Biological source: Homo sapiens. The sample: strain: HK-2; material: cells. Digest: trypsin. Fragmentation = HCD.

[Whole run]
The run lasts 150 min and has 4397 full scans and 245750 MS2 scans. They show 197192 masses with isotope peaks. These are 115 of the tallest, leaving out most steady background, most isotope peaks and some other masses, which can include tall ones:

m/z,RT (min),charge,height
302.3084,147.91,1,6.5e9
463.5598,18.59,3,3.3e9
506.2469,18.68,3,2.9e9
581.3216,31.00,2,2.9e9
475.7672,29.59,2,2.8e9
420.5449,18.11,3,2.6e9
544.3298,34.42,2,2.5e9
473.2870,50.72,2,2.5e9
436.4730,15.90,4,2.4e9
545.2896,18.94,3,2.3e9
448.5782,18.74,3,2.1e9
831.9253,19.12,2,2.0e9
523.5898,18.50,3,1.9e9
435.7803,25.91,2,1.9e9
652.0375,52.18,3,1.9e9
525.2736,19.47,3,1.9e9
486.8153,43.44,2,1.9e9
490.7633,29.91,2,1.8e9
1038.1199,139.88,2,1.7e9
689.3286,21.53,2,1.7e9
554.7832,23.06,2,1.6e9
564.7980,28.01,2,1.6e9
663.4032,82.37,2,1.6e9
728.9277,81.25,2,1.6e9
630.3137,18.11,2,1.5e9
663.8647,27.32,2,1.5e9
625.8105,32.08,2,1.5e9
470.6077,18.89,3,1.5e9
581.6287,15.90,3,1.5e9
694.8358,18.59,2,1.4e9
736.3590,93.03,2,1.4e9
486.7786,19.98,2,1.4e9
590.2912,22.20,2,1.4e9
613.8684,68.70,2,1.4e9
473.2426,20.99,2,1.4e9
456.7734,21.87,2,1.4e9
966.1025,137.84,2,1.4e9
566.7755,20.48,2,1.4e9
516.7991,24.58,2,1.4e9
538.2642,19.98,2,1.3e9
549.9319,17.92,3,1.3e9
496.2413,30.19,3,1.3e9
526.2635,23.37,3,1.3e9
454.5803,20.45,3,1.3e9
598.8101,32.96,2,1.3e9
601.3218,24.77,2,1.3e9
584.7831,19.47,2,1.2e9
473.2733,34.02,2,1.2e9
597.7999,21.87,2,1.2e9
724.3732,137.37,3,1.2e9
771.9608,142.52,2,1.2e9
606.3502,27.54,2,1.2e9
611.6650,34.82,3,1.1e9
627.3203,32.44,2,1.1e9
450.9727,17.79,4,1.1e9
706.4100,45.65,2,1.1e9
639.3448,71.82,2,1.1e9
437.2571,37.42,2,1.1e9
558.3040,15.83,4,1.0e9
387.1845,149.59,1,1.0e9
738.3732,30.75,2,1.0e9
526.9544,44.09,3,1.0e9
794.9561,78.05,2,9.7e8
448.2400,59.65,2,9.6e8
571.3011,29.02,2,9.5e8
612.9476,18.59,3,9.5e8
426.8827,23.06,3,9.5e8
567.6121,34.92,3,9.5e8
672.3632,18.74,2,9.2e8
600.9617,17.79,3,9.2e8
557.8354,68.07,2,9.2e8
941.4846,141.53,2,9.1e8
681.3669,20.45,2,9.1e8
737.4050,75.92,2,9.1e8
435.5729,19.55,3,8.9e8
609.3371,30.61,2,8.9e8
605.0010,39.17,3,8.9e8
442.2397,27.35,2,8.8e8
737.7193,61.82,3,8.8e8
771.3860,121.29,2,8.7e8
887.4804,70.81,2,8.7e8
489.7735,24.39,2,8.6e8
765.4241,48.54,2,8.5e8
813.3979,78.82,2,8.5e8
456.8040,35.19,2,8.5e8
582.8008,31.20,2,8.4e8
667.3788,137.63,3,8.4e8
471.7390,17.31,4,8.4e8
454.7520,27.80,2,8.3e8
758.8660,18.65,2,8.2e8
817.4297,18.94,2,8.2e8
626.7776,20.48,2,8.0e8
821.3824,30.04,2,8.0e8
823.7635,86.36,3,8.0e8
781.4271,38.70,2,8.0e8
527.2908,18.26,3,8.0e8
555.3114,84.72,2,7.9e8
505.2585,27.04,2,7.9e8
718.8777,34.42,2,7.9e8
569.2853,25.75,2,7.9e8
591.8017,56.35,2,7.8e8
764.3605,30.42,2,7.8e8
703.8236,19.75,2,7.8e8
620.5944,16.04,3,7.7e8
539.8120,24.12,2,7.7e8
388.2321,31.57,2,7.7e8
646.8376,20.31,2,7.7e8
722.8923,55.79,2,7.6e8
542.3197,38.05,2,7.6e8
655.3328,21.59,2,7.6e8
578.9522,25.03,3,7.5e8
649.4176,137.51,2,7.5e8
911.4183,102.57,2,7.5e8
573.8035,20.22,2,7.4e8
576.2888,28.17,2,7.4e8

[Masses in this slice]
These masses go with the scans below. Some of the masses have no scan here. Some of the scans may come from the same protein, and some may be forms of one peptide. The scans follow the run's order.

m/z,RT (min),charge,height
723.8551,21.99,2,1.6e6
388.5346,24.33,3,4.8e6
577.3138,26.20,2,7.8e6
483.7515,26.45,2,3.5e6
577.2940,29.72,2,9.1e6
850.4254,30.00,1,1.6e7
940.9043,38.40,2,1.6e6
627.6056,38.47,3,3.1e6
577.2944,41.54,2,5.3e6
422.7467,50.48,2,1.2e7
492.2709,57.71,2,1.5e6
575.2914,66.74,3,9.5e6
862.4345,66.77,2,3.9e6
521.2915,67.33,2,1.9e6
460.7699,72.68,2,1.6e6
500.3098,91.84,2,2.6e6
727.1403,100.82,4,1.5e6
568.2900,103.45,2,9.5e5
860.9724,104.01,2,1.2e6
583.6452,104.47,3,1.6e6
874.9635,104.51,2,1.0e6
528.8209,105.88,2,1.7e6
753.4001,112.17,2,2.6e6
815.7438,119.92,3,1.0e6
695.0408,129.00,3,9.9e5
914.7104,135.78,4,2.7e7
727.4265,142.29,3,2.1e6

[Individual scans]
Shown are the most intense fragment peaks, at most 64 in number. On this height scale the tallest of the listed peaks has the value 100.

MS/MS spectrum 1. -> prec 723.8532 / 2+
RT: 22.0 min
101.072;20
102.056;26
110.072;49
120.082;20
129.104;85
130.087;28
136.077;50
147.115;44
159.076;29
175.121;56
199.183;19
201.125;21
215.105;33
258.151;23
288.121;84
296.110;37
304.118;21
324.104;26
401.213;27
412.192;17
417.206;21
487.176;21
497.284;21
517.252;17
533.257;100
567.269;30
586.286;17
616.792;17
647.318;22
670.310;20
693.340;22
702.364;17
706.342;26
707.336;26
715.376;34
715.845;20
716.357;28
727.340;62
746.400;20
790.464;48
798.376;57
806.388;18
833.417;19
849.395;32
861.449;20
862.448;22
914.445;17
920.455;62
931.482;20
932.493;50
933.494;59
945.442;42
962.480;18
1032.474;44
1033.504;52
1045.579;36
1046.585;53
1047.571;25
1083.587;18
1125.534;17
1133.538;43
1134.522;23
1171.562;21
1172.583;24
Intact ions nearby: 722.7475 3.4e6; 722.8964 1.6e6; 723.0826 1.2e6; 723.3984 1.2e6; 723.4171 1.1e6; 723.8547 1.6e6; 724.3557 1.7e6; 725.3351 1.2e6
Annotation: y1 = 175.121; y4 = 533.257; y5 = 670.310; y6 = 727.340; y7 = 798.376; y8 = 945.442; y9 = 1032.474; y10 = 1133.538; y10++ = 567.269; y11++ = 616.792; b2 = 215.105; b9 = 914.445; b7-H2O = 702.364; imm(H) = 110.072; imm(F) = 120.082
Putative peptide: VDVTSFAGHPC[Carbamidomethyl]TR [99%]

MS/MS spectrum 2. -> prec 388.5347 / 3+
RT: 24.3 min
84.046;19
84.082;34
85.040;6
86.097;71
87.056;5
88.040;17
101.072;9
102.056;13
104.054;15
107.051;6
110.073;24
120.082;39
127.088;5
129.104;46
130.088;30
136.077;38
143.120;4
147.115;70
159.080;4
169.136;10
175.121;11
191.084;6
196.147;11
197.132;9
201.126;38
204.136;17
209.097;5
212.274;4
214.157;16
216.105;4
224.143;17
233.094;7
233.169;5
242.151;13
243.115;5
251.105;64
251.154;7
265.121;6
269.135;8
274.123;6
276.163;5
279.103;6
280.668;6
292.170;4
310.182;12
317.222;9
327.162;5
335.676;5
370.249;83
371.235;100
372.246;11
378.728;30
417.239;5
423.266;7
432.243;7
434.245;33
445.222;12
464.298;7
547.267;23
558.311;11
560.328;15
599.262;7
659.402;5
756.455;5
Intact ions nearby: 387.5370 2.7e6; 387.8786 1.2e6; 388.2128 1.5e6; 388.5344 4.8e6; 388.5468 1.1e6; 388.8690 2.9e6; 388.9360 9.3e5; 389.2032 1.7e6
Annotation: y1 = 147.115; y2 = 310.182; y3 = 423.266; y4 = 560.328; y4++ = 280.668; y5 = 659.402; y6 = 756.455; y6++ = 378.728; b2 = 279.103; y1-H2O = 129.104; y1-NH3 = 130.088; y2-H2O = 292.170; y7-H2O++ = 434.245; a1 = 88.040; a2 = 251.105; imm(E-H2O) = 84.046; imm(K-NH3) = 84.082; imm(L/I) = 86.097; imm(E) = 102.056; imm(H) = 110.073; imm(Y) = 136.077
Putative peptide: DYEPVHLYK [99%]

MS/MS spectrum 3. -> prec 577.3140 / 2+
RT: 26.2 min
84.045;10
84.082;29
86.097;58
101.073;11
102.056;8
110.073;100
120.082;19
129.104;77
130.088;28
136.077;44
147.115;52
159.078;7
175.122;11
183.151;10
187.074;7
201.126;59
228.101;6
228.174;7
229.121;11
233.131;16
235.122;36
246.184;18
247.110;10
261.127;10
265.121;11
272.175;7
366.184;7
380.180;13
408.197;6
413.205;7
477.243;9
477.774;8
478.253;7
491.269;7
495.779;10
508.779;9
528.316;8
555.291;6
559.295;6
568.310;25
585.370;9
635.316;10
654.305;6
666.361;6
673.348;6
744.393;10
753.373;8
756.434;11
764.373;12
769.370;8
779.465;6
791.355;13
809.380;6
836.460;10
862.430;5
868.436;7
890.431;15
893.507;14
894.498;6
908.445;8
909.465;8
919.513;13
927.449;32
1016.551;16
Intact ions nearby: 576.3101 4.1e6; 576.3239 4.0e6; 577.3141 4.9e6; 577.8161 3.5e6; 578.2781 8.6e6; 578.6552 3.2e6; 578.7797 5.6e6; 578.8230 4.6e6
Annotation: y1 = 147.115; y2 = 246.184; y6 = 756.434; y7 = 919.513; y8 = 1016.551; y8++ = 508.779; b2 = 235.122; b6 = 809.380; b7 = 908.445; y1-H2O = 129.104; y1-NH3 = 130.088; y2-H2O = 228.174; b3-H2O = 380.180; b6-H2O = 791.355; b7-H2O = 890.431; precursor-H2O++ = 568.310; int PYF = 408.197; imm(K-NH3) = 84.082; imm(H) = 110.073; imm(F) = 120.082; imm(Y) = 136.077
Putative peptide: HPYFYTVVK [99%]

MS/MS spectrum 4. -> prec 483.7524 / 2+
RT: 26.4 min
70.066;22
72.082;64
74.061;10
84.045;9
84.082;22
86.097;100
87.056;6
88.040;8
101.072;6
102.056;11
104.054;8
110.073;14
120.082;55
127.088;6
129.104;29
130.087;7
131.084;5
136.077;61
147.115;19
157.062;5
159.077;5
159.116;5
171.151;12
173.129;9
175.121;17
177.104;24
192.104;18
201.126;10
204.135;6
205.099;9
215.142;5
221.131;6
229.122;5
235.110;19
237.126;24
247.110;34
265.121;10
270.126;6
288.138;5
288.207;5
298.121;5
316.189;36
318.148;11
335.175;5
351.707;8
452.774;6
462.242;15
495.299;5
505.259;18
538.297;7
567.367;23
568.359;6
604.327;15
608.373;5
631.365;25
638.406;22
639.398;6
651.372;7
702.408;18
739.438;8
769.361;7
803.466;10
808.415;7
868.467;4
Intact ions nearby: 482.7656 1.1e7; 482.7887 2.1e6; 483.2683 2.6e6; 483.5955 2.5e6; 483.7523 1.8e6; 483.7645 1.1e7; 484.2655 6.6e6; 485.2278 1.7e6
Annotation: y1 = 175.121; y2 = 288.207; y4 = 505.259; y5 = 604.327; y7 = 808.415; b2 = 159.077; b5 = 462.242; a2 = 131.084; imm(V) = 72.082; imm(T) = 74.061; imm(L/I) = 86.097; imm(F) = 120.082
Putative peptide: GTGFVGC[Carbamidomethyl]LR [60%]

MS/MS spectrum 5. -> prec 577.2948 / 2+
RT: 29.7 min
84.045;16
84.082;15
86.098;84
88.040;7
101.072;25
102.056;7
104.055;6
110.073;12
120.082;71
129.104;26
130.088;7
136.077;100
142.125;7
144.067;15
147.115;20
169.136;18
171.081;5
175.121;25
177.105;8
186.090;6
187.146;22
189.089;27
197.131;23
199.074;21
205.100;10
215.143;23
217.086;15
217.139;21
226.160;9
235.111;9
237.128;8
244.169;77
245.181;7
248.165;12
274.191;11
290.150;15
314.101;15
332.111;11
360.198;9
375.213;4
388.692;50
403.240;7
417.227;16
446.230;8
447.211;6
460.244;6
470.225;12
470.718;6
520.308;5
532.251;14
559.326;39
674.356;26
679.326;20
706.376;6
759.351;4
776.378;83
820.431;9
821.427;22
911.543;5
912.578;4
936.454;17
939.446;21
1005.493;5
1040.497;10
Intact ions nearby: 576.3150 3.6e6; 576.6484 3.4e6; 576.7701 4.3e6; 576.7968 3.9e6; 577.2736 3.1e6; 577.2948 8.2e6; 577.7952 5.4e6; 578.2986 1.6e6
Annotation: y1 = 175.121; y3 = 417.227; y4 = 532.251; y5 = 679.326; y6 = 776.378; y6++ = 388.692; y7 = 939.446; y7++ = 470.225; y8 = 1040.497; b2 = 215.143; y6-NH3 = 759.351; b2-H2O = 197.131; b3-H2O = 360.198; a2 = 187.146; imm(Q-NH3) = 84.045; imm(L/I) = 86.098; imm(D) = 88.040; imm(Q) = 101.072; imm(F) = 120.082; imm(Y) = 136.077
Putative peptide: ITYPFDQNR [99%]

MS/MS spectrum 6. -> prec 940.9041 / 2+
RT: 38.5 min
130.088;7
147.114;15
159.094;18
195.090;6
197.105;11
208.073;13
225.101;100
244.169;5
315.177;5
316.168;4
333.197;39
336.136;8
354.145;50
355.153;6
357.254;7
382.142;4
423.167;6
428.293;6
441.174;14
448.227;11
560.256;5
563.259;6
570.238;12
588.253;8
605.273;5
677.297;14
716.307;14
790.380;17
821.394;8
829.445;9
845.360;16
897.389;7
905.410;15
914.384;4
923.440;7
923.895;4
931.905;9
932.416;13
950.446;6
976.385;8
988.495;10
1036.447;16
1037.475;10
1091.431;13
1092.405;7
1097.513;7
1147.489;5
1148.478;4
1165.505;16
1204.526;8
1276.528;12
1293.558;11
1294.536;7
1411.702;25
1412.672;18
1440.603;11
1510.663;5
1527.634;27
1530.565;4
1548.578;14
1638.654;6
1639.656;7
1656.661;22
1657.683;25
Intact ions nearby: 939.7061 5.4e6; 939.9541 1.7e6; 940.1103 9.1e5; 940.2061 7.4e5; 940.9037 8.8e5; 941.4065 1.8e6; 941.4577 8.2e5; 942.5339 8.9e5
Annotation: y1 = 147.114; y2 = 333.197; y3 = 448.227; y4 = 563.259; y5 = 677.297; y6 = 790.380; y7 = 905.410; y8 = 1036.447; y9 = 1165.505; y10 = 1293.558; y11 = 1440.603; y12 = 1527.634; y13 = 1656.661; y14++ = 897.389; b2 = 225.101; b3 = 354.145; b4 = 441.174; b5 = 588.253; b6 = 716.307; b7 = 845.360; b7++ = 423.167; b8 = 976.385; b9 = 1091.431; b10 = 1204.526; b13 = 1548.578; y1-NH3 = 130.088; y2-NH3 = 316.168; y9-H2O = 1147.489; y9-NH3 = 1148.478; y10-NH3 = 1276.528; y13-H2O = 1638.654; y13-NH3 = 1639.656; b3-H2O = 336.136; b5-H2O = 570.238; b13-H2O = 1530.565; a2 = 197.105; a5 = 560.256; precursor-H2O++ = 931.905; imm(W) = 159.094
Putative peptide: SHESFQEMDLNDDWK [99%]

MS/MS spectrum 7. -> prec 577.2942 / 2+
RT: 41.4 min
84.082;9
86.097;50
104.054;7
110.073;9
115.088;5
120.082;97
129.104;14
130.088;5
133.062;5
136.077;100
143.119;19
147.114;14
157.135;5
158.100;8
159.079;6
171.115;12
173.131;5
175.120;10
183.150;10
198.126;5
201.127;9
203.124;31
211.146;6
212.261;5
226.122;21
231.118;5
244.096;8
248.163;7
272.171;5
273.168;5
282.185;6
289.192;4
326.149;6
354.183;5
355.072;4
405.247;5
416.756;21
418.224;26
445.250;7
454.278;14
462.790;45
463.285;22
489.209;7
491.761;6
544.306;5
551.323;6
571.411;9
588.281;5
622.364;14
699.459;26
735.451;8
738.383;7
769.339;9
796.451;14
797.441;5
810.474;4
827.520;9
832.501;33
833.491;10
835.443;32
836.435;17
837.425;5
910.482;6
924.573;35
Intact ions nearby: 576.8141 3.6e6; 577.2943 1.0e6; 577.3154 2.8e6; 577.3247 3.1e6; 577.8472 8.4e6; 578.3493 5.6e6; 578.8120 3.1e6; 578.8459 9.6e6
Annotation: no ion series assigned
Putative peptide: no confident match

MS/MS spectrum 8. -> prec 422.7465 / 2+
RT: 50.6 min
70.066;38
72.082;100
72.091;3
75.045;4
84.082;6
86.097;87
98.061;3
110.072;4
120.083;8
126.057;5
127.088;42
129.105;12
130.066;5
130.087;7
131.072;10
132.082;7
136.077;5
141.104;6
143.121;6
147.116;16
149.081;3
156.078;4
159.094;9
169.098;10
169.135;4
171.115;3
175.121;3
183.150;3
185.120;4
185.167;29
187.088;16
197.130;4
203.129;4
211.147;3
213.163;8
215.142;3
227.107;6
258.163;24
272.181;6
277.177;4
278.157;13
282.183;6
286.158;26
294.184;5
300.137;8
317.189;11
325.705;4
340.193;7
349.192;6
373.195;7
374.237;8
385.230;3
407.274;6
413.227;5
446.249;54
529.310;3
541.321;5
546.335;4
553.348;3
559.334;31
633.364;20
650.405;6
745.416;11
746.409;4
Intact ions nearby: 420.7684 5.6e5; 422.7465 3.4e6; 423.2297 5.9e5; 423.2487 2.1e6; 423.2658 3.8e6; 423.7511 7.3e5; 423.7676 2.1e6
Annotation: y1 = 147.116; y2 = 278.157; y3 = 349.192; y4 = 446.249; y5 = 559.334; y6 = 745.416; b2 = 286.158; y1-H2O = 129.105; y1-NH3 = 130.087; a2 = 258.163; int PA-CO = 141.104; int PA = 169.098; int LP-CO = 183.150; int LP = 211.147; int LPA = 282.183; int LPAM = 413.227; imm(P) = 70.066; imm(V) = 72.082; imm(K-NH3) = 84.082; imm(L/I) = 86.097; imm(W) = 159.094
Putative peptide: VWLPAMK [99%]

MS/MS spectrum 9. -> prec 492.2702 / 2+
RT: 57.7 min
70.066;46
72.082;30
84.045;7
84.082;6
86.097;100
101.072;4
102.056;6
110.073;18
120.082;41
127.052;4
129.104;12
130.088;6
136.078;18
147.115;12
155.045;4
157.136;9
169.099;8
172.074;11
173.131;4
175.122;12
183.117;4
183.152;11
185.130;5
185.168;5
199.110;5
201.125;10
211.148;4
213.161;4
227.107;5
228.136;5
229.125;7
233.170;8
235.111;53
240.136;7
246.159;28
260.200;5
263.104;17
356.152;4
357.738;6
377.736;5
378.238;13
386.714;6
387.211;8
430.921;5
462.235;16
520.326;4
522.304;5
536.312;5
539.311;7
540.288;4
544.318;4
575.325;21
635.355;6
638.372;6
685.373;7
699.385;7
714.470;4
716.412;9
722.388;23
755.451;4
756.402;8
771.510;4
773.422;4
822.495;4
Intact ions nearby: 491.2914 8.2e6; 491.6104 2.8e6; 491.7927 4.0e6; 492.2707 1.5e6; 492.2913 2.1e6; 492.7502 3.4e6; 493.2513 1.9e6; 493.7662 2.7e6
Annotation: y1 = 147.115; y2 = 260.200; y4 = 536.312; y5 = 699.385; b2 = 172.074; y1-H2O = 129.104; y1-NH3 = 130.088; b2-NH3 = 155.045; imm(E-H2O) = 84.045; imm(K-NH3) = 84.082; imm(L/I) = 86.097; imm(E) = 102.056; imm(F) = 120.082; imm(Y) = 136.078
Putative peptide: GNLYEFLK [70%]

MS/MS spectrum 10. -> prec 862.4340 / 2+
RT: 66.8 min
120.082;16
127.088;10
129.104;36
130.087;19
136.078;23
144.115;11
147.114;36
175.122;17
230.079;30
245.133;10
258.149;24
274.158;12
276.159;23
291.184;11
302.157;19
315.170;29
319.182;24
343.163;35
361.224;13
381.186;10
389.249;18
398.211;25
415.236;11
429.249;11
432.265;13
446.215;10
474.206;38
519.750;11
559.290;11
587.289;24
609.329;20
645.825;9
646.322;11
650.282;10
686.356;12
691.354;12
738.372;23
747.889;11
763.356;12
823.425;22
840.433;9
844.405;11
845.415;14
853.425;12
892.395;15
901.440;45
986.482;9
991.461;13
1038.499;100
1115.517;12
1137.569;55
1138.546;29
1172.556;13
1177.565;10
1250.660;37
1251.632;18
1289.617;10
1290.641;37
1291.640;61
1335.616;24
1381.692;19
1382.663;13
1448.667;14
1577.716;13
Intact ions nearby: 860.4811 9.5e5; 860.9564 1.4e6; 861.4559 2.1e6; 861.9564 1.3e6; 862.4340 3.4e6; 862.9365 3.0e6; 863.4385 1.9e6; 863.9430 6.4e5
Annotation: y1 = 147.114; y2 = 276.159; y3 = 389.249; y5 = 609.329; y6 = 738.372; y7 = 901.440; y8 = 1038.499; y8++ = 519.750; y9 = 1137.569; y10 = 1250.660; y11 = 1381.692; y11++ = 691.354; y12++ = 747.889; b3 = 230.079; b4 = 343.163; b5 = 474.206; b6 = 587.289; b7 = 686.356; b8 = 823.425; b9 = 986.482; b10 = 1115.517; b11 = 1172.556; b12 = 1335.616; b13 = 1448.667; b14 = 1577.716; y1-H2O = 129.104; y1-NH3 = 130.087; y2-H2O = 258.149; a4 = 315.170; precursor-H2O++ = 853.425; int LM = 245.133; imm(Y) = 136.078
Putative peptide: GGDLMLVHYEGYLEK [99%]

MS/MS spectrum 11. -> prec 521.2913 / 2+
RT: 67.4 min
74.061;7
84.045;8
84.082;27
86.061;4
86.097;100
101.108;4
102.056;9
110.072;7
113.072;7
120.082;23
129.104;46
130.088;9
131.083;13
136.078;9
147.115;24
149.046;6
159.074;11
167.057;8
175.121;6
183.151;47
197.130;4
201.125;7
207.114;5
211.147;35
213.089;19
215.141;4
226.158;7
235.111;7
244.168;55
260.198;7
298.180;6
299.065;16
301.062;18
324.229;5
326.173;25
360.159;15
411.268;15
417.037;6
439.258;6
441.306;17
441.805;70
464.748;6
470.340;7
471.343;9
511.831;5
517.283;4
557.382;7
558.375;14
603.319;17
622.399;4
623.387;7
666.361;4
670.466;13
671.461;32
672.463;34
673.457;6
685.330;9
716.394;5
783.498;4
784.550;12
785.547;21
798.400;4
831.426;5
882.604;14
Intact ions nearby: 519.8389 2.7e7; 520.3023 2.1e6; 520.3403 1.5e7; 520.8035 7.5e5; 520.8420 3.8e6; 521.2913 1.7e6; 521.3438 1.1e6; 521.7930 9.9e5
Annotation: y1 = 147.115; y2 = 244.168; y5 = 603.319; y6 = 716.394; y7 = 831.426; y8++ = 464.748; b2 = 211.147; b3 = 326.173; b4 = 439.258; b7 = 798.400; y1-H2O = 129.104; y1-NH3 = 130.088; y2-H2O = 226.158; a2 = 183.151; a3 = 298.180; int PFD = 360.159; imm(K-NH3) = 84.082; imm(L/I) = 86.097; imm(K) = 101.108; imm(F) = 120.082
Putative peptide: LPDIPFDPK [99%]

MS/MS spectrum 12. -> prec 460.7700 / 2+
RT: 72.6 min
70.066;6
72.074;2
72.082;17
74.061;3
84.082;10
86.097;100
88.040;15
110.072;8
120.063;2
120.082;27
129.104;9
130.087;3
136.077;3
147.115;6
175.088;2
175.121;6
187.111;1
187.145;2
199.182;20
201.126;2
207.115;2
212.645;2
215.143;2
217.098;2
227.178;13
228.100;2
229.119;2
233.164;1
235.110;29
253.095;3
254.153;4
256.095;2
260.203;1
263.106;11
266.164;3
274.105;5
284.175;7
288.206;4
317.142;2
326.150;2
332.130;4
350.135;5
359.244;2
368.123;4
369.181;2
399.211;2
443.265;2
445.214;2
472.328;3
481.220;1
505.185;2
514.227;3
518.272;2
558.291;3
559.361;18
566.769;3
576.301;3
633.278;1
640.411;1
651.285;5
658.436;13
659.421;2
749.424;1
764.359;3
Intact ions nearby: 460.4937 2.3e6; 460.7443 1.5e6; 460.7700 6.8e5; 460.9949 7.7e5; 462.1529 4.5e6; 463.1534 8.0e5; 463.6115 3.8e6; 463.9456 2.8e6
Annotation: y1 = 175.121; y2 = 288.206; y3 = 359.244; y4 = 472.328; y5 = 559.361; y6 = 658.436; b2 = 263.106; a1 = 88.040; a2 = 235.110; int VS = 187.111; int SL = 201.126; imm(V) = 72.082; imm(L/I) = 86.097; imm(F) = 120.082
Putative peptide: DFVSLALR [99%]

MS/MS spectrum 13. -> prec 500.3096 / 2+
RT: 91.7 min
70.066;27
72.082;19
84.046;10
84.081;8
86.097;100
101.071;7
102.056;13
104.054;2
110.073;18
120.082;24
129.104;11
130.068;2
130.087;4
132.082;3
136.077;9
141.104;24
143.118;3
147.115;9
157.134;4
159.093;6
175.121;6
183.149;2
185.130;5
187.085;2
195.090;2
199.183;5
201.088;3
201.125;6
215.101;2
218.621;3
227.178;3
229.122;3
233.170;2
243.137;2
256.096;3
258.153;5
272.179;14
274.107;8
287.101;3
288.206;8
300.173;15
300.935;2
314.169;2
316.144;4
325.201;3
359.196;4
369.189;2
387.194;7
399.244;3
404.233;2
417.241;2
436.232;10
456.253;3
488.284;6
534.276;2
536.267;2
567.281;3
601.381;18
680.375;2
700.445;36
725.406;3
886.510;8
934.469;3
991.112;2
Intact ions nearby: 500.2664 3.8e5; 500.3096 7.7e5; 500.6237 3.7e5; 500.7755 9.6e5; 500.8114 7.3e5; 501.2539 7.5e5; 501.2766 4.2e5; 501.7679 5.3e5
Annotation: y1 = 175.121; y2 = 288.206; y3 = 417.241; y4 = 488.284; y5 = 601.381; y6 = 700.445; y7 = 886.510; b2 = 300.173; b3 = 399.244; a2 = 272.179; int LA-CO = 157.134; int LA = 185.130; int AE = 201.088; int EL = 243.137; imm(V) = 72.082; imm(E-H2O) = 84.046; imm(L/I) = 86.097; imm(E) = 102.056; imm(W) = 159.093
Putative peptide: IWVLAELR [99%]

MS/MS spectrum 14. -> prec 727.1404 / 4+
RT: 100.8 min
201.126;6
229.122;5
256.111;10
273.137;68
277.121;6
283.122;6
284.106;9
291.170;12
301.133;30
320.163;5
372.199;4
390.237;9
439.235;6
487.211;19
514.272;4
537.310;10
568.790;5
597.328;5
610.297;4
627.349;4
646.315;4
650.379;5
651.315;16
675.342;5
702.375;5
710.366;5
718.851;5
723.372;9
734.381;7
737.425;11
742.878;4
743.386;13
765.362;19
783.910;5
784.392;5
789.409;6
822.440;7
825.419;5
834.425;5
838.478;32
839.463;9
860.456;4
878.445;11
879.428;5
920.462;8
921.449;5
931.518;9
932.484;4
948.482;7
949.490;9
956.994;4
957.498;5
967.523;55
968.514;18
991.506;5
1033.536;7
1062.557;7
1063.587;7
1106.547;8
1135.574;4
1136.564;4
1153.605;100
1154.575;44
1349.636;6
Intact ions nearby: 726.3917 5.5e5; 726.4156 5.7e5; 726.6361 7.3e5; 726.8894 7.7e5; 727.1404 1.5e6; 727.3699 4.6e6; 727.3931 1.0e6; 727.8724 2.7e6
Annotation: y3 = 439.235; y5 = 651.315; y6 = 765.362; y7 = 878.445; y8 = 991.506; y9 = 1106.547; y12++ = 710.366; b5 = 646.315; b13++ = 742.878; b17++ = 956.994; b22+++ = 822.440; y17-NH3++ = 957.498; b13-NH3++ = 734.381; b14-NH3++ = 783.910; b15-NH3++ = 834.425; b17-NH3++ = 948.482; precursor+++ = 968.514; b13++ isotope = 743.386
Putative peptide: QHKHDLLTEPDLGVTIDLINPDTYR isolated at M+2 [90%]

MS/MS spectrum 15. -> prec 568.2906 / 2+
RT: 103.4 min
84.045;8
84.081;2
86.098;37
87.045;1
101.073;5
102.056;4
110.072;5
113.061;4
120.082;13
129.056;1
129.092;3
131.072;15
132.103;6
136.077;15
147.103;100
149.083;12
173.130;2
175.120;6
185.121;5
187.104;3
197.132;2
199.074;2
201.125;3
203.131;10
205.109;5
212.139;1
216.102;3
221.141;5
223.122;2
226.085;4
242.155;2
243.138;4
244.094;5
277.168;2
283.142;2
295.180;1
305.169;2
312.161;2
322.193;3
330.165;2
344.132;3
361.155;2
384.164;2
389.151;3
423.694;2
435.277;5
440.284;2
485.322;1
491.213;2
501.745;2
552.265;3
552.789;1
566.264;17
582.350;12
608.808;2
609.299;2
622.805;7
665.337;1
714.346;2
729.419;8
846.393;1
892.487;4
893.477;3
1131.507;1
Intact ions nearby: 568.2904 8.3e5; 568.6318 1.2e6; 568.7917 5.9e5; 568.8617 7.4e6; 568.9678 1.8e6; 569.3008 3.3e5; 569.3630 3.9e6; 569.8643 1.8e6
Annotation: y1 = 175.120; y2 = 322.193; y3 = 435.277; y4 = 582.350; y5 = 729.419; y6 = 892.487; b2 = 244.094; y2-NH3 = 305.169; b2-H2O = 226.085; b3-H2O = 389.151; a1 = 102.056; a2 = 216.102; imm(E-H2O) = 84.045; imm(L/I) = 86.098; imm(F) = 120.082; imm(Y) = 136.077
Putative peptide: ENYFFIFR [99%]

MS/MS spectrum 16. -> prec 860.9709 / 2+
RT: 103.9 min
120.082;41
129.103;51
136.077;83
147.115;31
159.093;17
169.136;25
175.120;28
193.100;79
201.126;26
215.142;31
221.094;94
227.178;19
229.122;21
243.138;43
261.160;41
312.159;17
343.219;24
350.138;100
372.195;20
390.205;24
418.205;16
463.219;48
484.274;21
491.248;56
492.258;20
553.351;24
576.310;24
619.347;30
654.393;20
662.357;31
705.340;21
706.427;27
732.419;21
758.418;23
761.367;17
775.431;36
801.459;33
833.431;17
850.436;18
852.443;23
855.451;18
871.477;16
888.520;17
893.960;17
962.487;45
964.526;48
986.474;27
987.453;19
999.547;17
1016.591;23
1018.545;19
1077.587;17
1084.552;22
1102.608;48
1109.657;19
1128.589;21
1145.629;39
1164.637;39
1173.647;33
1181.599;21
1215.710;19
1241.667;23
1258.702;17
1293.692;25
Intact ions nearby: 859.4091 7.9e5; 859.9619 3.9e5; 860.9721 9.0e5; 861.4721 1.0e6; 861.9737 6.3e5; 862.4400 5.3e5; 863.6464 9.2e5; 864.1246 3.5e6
Annotation: y1 = 147.115; y4 = 463.219; y5 = 576.310; y6 = 705.340; y11 = 1293.692; b9 = 1016.591; b10 = 1145.629; b11 = 1258.702; y1-H2O = 129.103; b9-NH3 = 999.547; b10-NH3 = 1128.589; b11-NH3 = 1241.667; precursor-NH3++ = 852.443; imm(F) = 120.082
Putative peptide: KGEIFELKAELNSDK [90%]

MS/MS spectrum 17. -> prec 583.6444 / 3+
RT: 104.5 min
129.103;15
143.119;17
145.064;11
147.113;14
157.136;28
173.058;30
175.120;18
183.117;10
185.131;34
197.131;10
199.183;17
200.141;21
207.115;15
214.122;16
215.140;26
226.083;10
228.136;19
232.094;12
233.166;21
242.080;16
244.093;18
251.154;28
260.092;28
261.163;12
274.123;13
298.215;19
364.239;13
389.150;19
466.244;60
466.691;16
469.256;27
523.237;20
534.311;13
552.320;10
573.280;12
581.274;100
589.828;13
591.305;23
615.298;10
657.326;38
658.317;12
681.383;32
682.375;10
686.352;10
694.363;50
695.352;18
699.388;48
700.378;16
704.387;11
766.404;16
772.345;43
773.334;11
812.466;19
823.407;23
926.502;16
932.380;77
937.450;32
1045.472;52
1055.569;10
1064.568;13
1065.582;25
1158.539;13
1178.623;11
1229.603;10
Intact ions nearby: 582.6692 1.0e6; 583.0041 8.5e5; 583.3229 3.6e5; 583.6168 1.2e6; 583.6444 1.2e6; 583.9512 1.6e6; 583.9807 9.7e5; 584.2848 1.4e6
Annotation: y1 = 175.120; y4 = 466.244; y5 = 581.274; y6 = 694.363; y7 = 823.407; y8 = 937.450; b2 = 251.154; b3 = 364.239; b5 = 552.320; b6 = 699.388; b7 = 812.466; b8 = 926.502; b9 = 1055.569; b5-H2O = 534.311; b6-H2O = 681.383; int DSG-H2O = 242.080; int DSG = 260.092
Putative peptide: LHISTFINELDSGFR [99%]

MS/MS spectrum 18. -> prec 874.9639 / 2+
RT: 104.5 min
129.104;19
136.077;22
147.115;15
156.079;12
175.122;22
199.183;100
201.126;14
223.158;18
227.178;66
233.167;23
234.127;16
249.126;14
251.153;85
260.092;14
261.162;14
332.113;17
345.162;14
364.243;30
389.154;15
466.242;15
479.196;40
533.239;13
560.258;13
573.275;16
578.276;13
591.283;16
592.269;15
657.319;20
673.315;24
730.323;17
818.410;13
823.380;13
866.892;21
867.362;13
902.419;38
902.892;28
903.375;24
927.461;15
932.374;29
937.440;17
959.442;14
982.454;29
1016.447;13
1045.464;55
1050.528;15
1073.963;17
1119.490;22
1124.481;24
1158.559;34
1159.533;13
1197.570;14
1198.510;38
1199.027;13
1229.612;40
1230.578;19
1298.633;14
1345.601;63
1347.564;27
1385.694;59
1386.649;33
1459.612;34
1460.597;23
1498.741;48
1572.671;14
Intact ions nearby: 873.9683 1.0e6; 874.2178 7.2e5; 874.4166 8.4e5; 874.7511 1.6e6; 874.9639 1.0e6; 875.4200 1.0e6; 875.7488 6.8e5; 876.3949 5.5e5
Same neutral mass as scan 17, at another charge and at about the same time. Recurring here: scan 17's b2, y1, y4 and y8.
Annotation: y1 = 175.122; y4 = 466.242; y7 = 823.380; y8 = 937.440; y9 = 1050.528; y10 = 1197.570; y11 = 1298.633; y12 = 1385.694; y13 = 1498.741; y14++ = 818.410; b2 = 251.153; a2 = 223.158
Putative peptide: LHISTFINELDSGFR [99%]

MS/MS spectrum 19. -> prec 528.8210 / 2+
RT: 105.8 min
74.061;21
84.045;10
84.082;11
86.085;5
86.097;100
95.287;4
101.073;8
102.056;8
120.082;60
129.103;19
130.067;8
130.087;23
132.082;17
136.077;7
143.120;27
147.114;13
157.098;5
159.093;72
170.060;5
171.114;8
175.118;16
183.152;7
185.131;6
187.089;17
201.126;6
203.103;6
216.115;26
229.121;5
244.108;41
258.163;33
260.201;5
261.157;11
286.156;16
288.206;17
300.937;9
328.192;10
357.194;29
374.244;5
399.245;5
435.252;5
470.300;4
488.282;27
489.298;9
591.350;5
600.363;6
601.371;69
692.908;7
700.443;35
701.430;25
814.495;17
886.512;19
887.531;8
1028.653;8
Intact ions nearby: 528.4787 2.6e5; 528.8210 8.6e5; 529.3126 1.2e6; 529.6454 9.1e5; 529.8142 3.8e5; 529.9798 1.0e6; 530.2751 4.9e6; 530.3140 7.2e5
Against scan 13, this peptide measures about 57.02 Da heavier. The peaks in common include scan 13's y1, y2, y4, y5, y6 and y7. Moved by the same mass: that scan's b2 to 357.194 (b3 here).
Annotation: y1 = 175.118; y2 = 288.206; y4 = 488.282; y5 = 601.371; y6 = 700.443; y7 = 886.512; b2 = 171.114; b3 = 357.194; y7-NH3++ = 435.252; a2 = 143.120; int LA = 185.131; int WV-CO = 258.163; int WV = 286.156; imm(E-H2O) = 84.045; imm(L/I) = 86.097; imm(E) = 102.056; imm(W) = 159.093
Putative peptide: GIWVLAELR [99%]

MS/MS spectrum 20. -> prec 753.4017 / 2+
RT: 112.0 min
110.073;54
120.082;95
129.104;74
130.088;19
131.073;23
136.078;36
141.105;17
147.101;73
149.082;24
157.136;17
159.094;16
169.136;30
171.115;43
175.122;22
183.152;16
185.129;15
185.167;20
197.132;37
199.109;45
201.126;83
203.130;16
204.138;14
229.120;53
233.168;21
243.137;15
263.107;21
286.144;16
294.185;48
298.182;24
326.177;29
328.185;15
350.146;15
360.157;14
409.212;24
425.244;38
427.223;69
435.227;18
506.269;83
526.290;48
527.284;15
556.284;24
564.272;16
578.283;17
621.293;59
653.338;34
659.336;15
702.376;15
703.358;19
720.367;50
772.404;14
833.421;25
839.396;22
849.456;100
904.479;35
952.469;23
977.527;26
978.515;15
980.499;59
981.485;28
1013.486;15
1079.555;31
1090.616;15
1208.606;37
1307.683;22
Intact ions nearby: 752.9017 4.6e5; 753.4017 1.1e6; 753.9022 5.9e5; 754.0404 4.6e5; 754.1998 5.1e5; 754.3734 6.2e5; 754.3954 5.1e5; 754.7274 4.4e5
Annotation: y2 = 294.185; y3 = 409.212; y4 = 506.269; y5 = 653.338; y7 = 849.456; y8 = 980.499; y9 = 1079.555; y10 = 1208.606; y11 = 1307.683; b2 = 199.109; b3 = 298.182; b4 = 427.223; b5 = 526.290; y1-H2O = 129.104; y1-NH3 = 130.088; a2 = 171.115; int FPD = 360.157; int PVEV = 425.244; int PVEVM = 556.284; imm(F) = 120.082
Putative peptide: TPVEVMPVFPDFK [99%]

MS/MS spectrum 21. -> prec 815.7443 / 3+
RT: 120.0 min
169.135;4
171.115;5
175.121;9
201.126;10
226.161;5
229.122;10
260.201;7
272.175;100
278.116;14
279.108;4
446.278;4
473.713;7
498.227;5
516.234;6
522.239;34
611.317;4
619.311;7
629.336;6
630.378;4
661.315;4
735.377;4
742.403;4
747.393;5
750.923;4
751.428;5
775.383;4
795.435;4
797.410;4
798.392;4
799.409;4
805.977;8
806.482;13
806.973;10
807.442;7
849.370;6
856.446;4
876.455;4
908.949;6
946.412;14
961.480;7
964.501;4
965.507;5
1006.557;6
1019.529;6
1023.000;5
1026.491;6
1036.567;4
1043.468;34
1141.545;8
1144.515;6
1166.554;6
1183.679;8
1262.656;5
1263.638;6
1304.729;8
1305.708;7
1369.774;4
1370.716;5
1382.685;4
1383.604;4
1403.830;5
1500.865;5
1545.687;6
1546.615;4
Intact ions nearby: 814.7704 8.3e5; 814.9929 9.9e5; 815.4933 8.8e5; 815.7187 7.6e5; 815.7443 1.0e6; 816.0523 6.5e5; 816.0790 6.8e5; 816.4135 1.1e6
Annotation: y1 = 175.121; y2 = 272.175; y5 = 629.336; y6 = 742.403; y7 = 856.446; y8 = 1019.529; y10 = 1262.656; y15++ = 965.507; y16++ = 1023.000; y19++ = 1166.554; b2 = 171.115; b5 = 516.234; b15++ = 908.949; y5-H2O = 611.317; b5-H2O = 498.227
Putative peptide: LGTEDLYDYIDKYNIELDPR [99%]

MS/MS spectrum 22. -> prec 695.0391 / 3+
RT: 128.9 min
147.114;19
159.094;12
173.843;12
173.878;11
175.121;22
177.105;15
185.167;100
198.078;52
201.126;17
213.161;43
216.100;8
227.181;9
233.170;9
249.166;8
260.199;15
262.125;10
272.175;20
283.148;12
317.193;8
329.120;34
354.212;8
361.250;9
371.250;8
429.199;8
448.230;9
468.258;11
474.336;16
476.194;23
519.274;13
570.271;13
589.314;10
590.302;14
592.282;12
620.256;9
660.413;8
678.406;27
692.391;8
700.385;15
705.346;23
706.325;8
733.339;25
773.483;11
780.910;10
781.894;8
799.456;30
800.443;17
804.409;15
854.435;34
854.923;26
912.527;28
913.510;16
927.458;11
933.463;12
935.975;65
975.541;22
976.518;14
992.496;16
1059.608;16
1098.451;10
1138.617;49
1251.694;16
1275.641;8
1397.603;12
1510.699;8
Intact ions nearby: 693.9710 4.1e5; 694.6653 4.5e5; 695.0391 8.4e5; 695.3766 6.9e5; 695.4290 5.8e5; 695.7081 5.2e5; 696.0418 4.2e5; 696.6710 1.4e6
Annotation: y1 = 147.114; y2 = 260.199; y3 = 361.250; y4 = 474.336; y7 = 773.483; y9 = 975.541; y10 = 1138.617; y11 = 1251.694; y14++ = 780.910; y15++ = 854.435; y16++ = 935.975; y17++ = 992.496; b2 = 213.161; y16-NH3++ = 927.458; a2 = 185.167
Putative peptide: VLYFGDHIYSDLADLTLK [99%]

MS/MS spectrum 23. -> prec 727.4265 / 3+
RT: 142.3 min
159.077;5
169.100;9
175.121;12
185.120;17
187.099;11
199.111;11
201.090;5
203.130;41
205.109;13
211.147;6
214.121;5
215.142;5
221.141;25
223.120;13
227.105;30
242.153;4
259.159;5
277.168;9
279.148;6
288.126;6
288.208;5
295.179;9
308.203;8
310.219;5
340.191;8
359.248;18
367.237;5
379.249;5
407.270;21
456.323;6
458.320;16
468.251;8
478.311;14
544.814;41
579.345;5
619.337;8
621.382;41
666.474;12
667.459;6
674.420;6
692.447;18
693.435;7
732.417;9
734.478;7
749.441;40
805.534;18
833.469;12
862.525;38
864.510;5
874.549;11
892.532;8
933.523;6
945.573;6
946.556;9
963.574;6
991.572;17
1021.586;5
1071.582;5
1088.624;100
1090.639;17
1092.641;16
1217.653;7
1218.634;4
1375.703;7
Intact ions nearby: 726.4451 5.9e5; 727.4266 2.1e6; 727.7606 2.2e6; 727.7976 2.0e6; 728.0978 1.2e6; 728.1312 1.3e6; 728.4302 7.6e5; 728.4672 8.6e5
Annotation: y1 = 175.121; y2 = 288.208; y3 = 359.248; y4 = 458.320; y5 = 621.382; y6 = 749.441; y7 = 862.525; y8 = 991.572; y9 = 1088.624; y9++ = 544.814; y10 = 1217.653; b2 = 169.100; b5 = 478.311; b6 = 579.345; b7 = 692.447; b8 = 805.534; b11 = 1092.641; y4-NH3++ = 221.141; y6-NH3 = 732.417; y9-NH3 = 1071.582; b7-H2O = 674.420; b9-H2O = 874.549; b10-H2O = 945.573; precursor++ = 1090.639; int SA = 159.077; int EP-CO = 199.111; int AE = 201.090; int PL = 211.147; int TL = 215.142; int EP = 227.105; int LQ = 242.153; int PPL = 308.203; int PLV = 310.219; int PEL = 340.191; int PPLV = 407.270; int PELQ = 468.251
Putative peptide: APPLVTLLSAEPELQYVALR [99%]

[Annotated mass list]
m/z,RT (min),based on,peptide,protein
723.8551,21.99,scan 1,VDVTSFAGHPC[Carbamidomethyl]TR,AGRN
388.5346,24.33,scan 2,DYEPVHLYK,NT5DC3
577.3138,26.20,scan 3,HPYFYTVVK,CSNK2A1 (or a close relative)
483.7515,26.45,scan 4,GTGFVGC[Carbamidomethyl]LR (uncertain),"AGRN, if the peptide is right"
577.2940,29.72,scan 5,ITYPFDQNR,PAF1
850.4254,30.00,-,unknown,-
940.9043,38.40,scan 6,SHESFQEMDLNDDWK,FKBP14
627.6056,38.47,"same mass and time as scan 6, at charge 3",SHESFQEMDLNDDWK,FKBP14
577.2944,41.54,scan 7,unknown,-
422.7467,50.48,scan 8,VWLPAMK,AP1B1
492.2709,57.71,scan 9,GNLYEFLK (uncertain),"NT5DC3, if the peptide is right"
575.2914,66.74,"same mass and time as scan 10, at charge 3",GGDLMLVHYEGYLEK,FKBP14
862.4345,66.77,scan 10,GGDLMLVHYEGYLEK,FKBP14
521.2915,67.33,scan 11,LPDIPFDPK,PAF1
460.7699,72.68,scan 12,DFVSLALR,AGRN
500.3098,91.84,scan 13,IWVLAELR,AP1B1
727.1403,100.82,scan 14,QHKHDLLTEPDLGVTIDLINPDTYR isolated at M+2,PAF1
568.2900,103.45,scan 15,ENYFFIFR,PAF1
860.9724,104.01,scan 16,KGEIFELKAELNSDK,AP1B1
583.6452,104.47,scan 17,LHISTFINELDSGFR,TSN
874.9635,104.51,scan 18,LHISTFINELDSGFR,TSN
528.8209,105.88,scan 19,GIWVLAELR,AP1B1
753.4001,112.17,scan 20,TPVEVMPVFPDFK,PAF1
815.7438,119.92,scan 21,LGTEDLYDYIDKYNIELDPR,CSNK2A1
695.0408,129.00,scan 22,VLYFGDHIYSDLADLTLK,NT5DC3
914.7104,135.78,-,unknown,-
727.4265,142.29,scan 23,APPLVTLLSAEPELQYVALR,AP1B1

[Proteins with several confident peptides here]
- Scans 1 and 12: 2 peptides of Agrin (AGRN, O00468). These scans cover residues 1689-1696 and 1812-1824 of its 2068 residues. Scan 4 may belong here too.
- Scans 2 and 22: 2 peptides of 5'-nucleotidase domain-containing protein 3 (NT5DC3, Q86UY8). These scans cover residues 240-248 and 384-401 of its 548 residues. Scan 9 may belong here too.
- Scans 3 and 21: 2 peptides of Casein kinase II subunit alpha (CSNK2A1, P68400). These scans cover residues 249-268 and 321-329 of its 391 residues. 1 of the peptides could also come from a close relative.
- Scans 5, 11, 14, 15 and 20: 5 peptides of RNA polymerase II-associated factor 1 homolog (PAF1, Q8N7H5). These scans cover residues 39-47, 49-57, 69-93, 200-212 and 309-316 of its 531 residues.
- Scans 6 and 10: 2 peptides of Peptidyl-prolyl cis-trans isomerase FKBP14 (FKBP14, Q9NWM8). These scans cover residues 44-58 and 140-154 of its 211 residues.
- Scans 8, 13, 16, 19 and 23: 5 peptides of AP-1 complex subunit beta-1 (AP1B1, Q10567). These scans cover residues 12-26, 285-304, 722-728 and 905-913 of its 949 residues.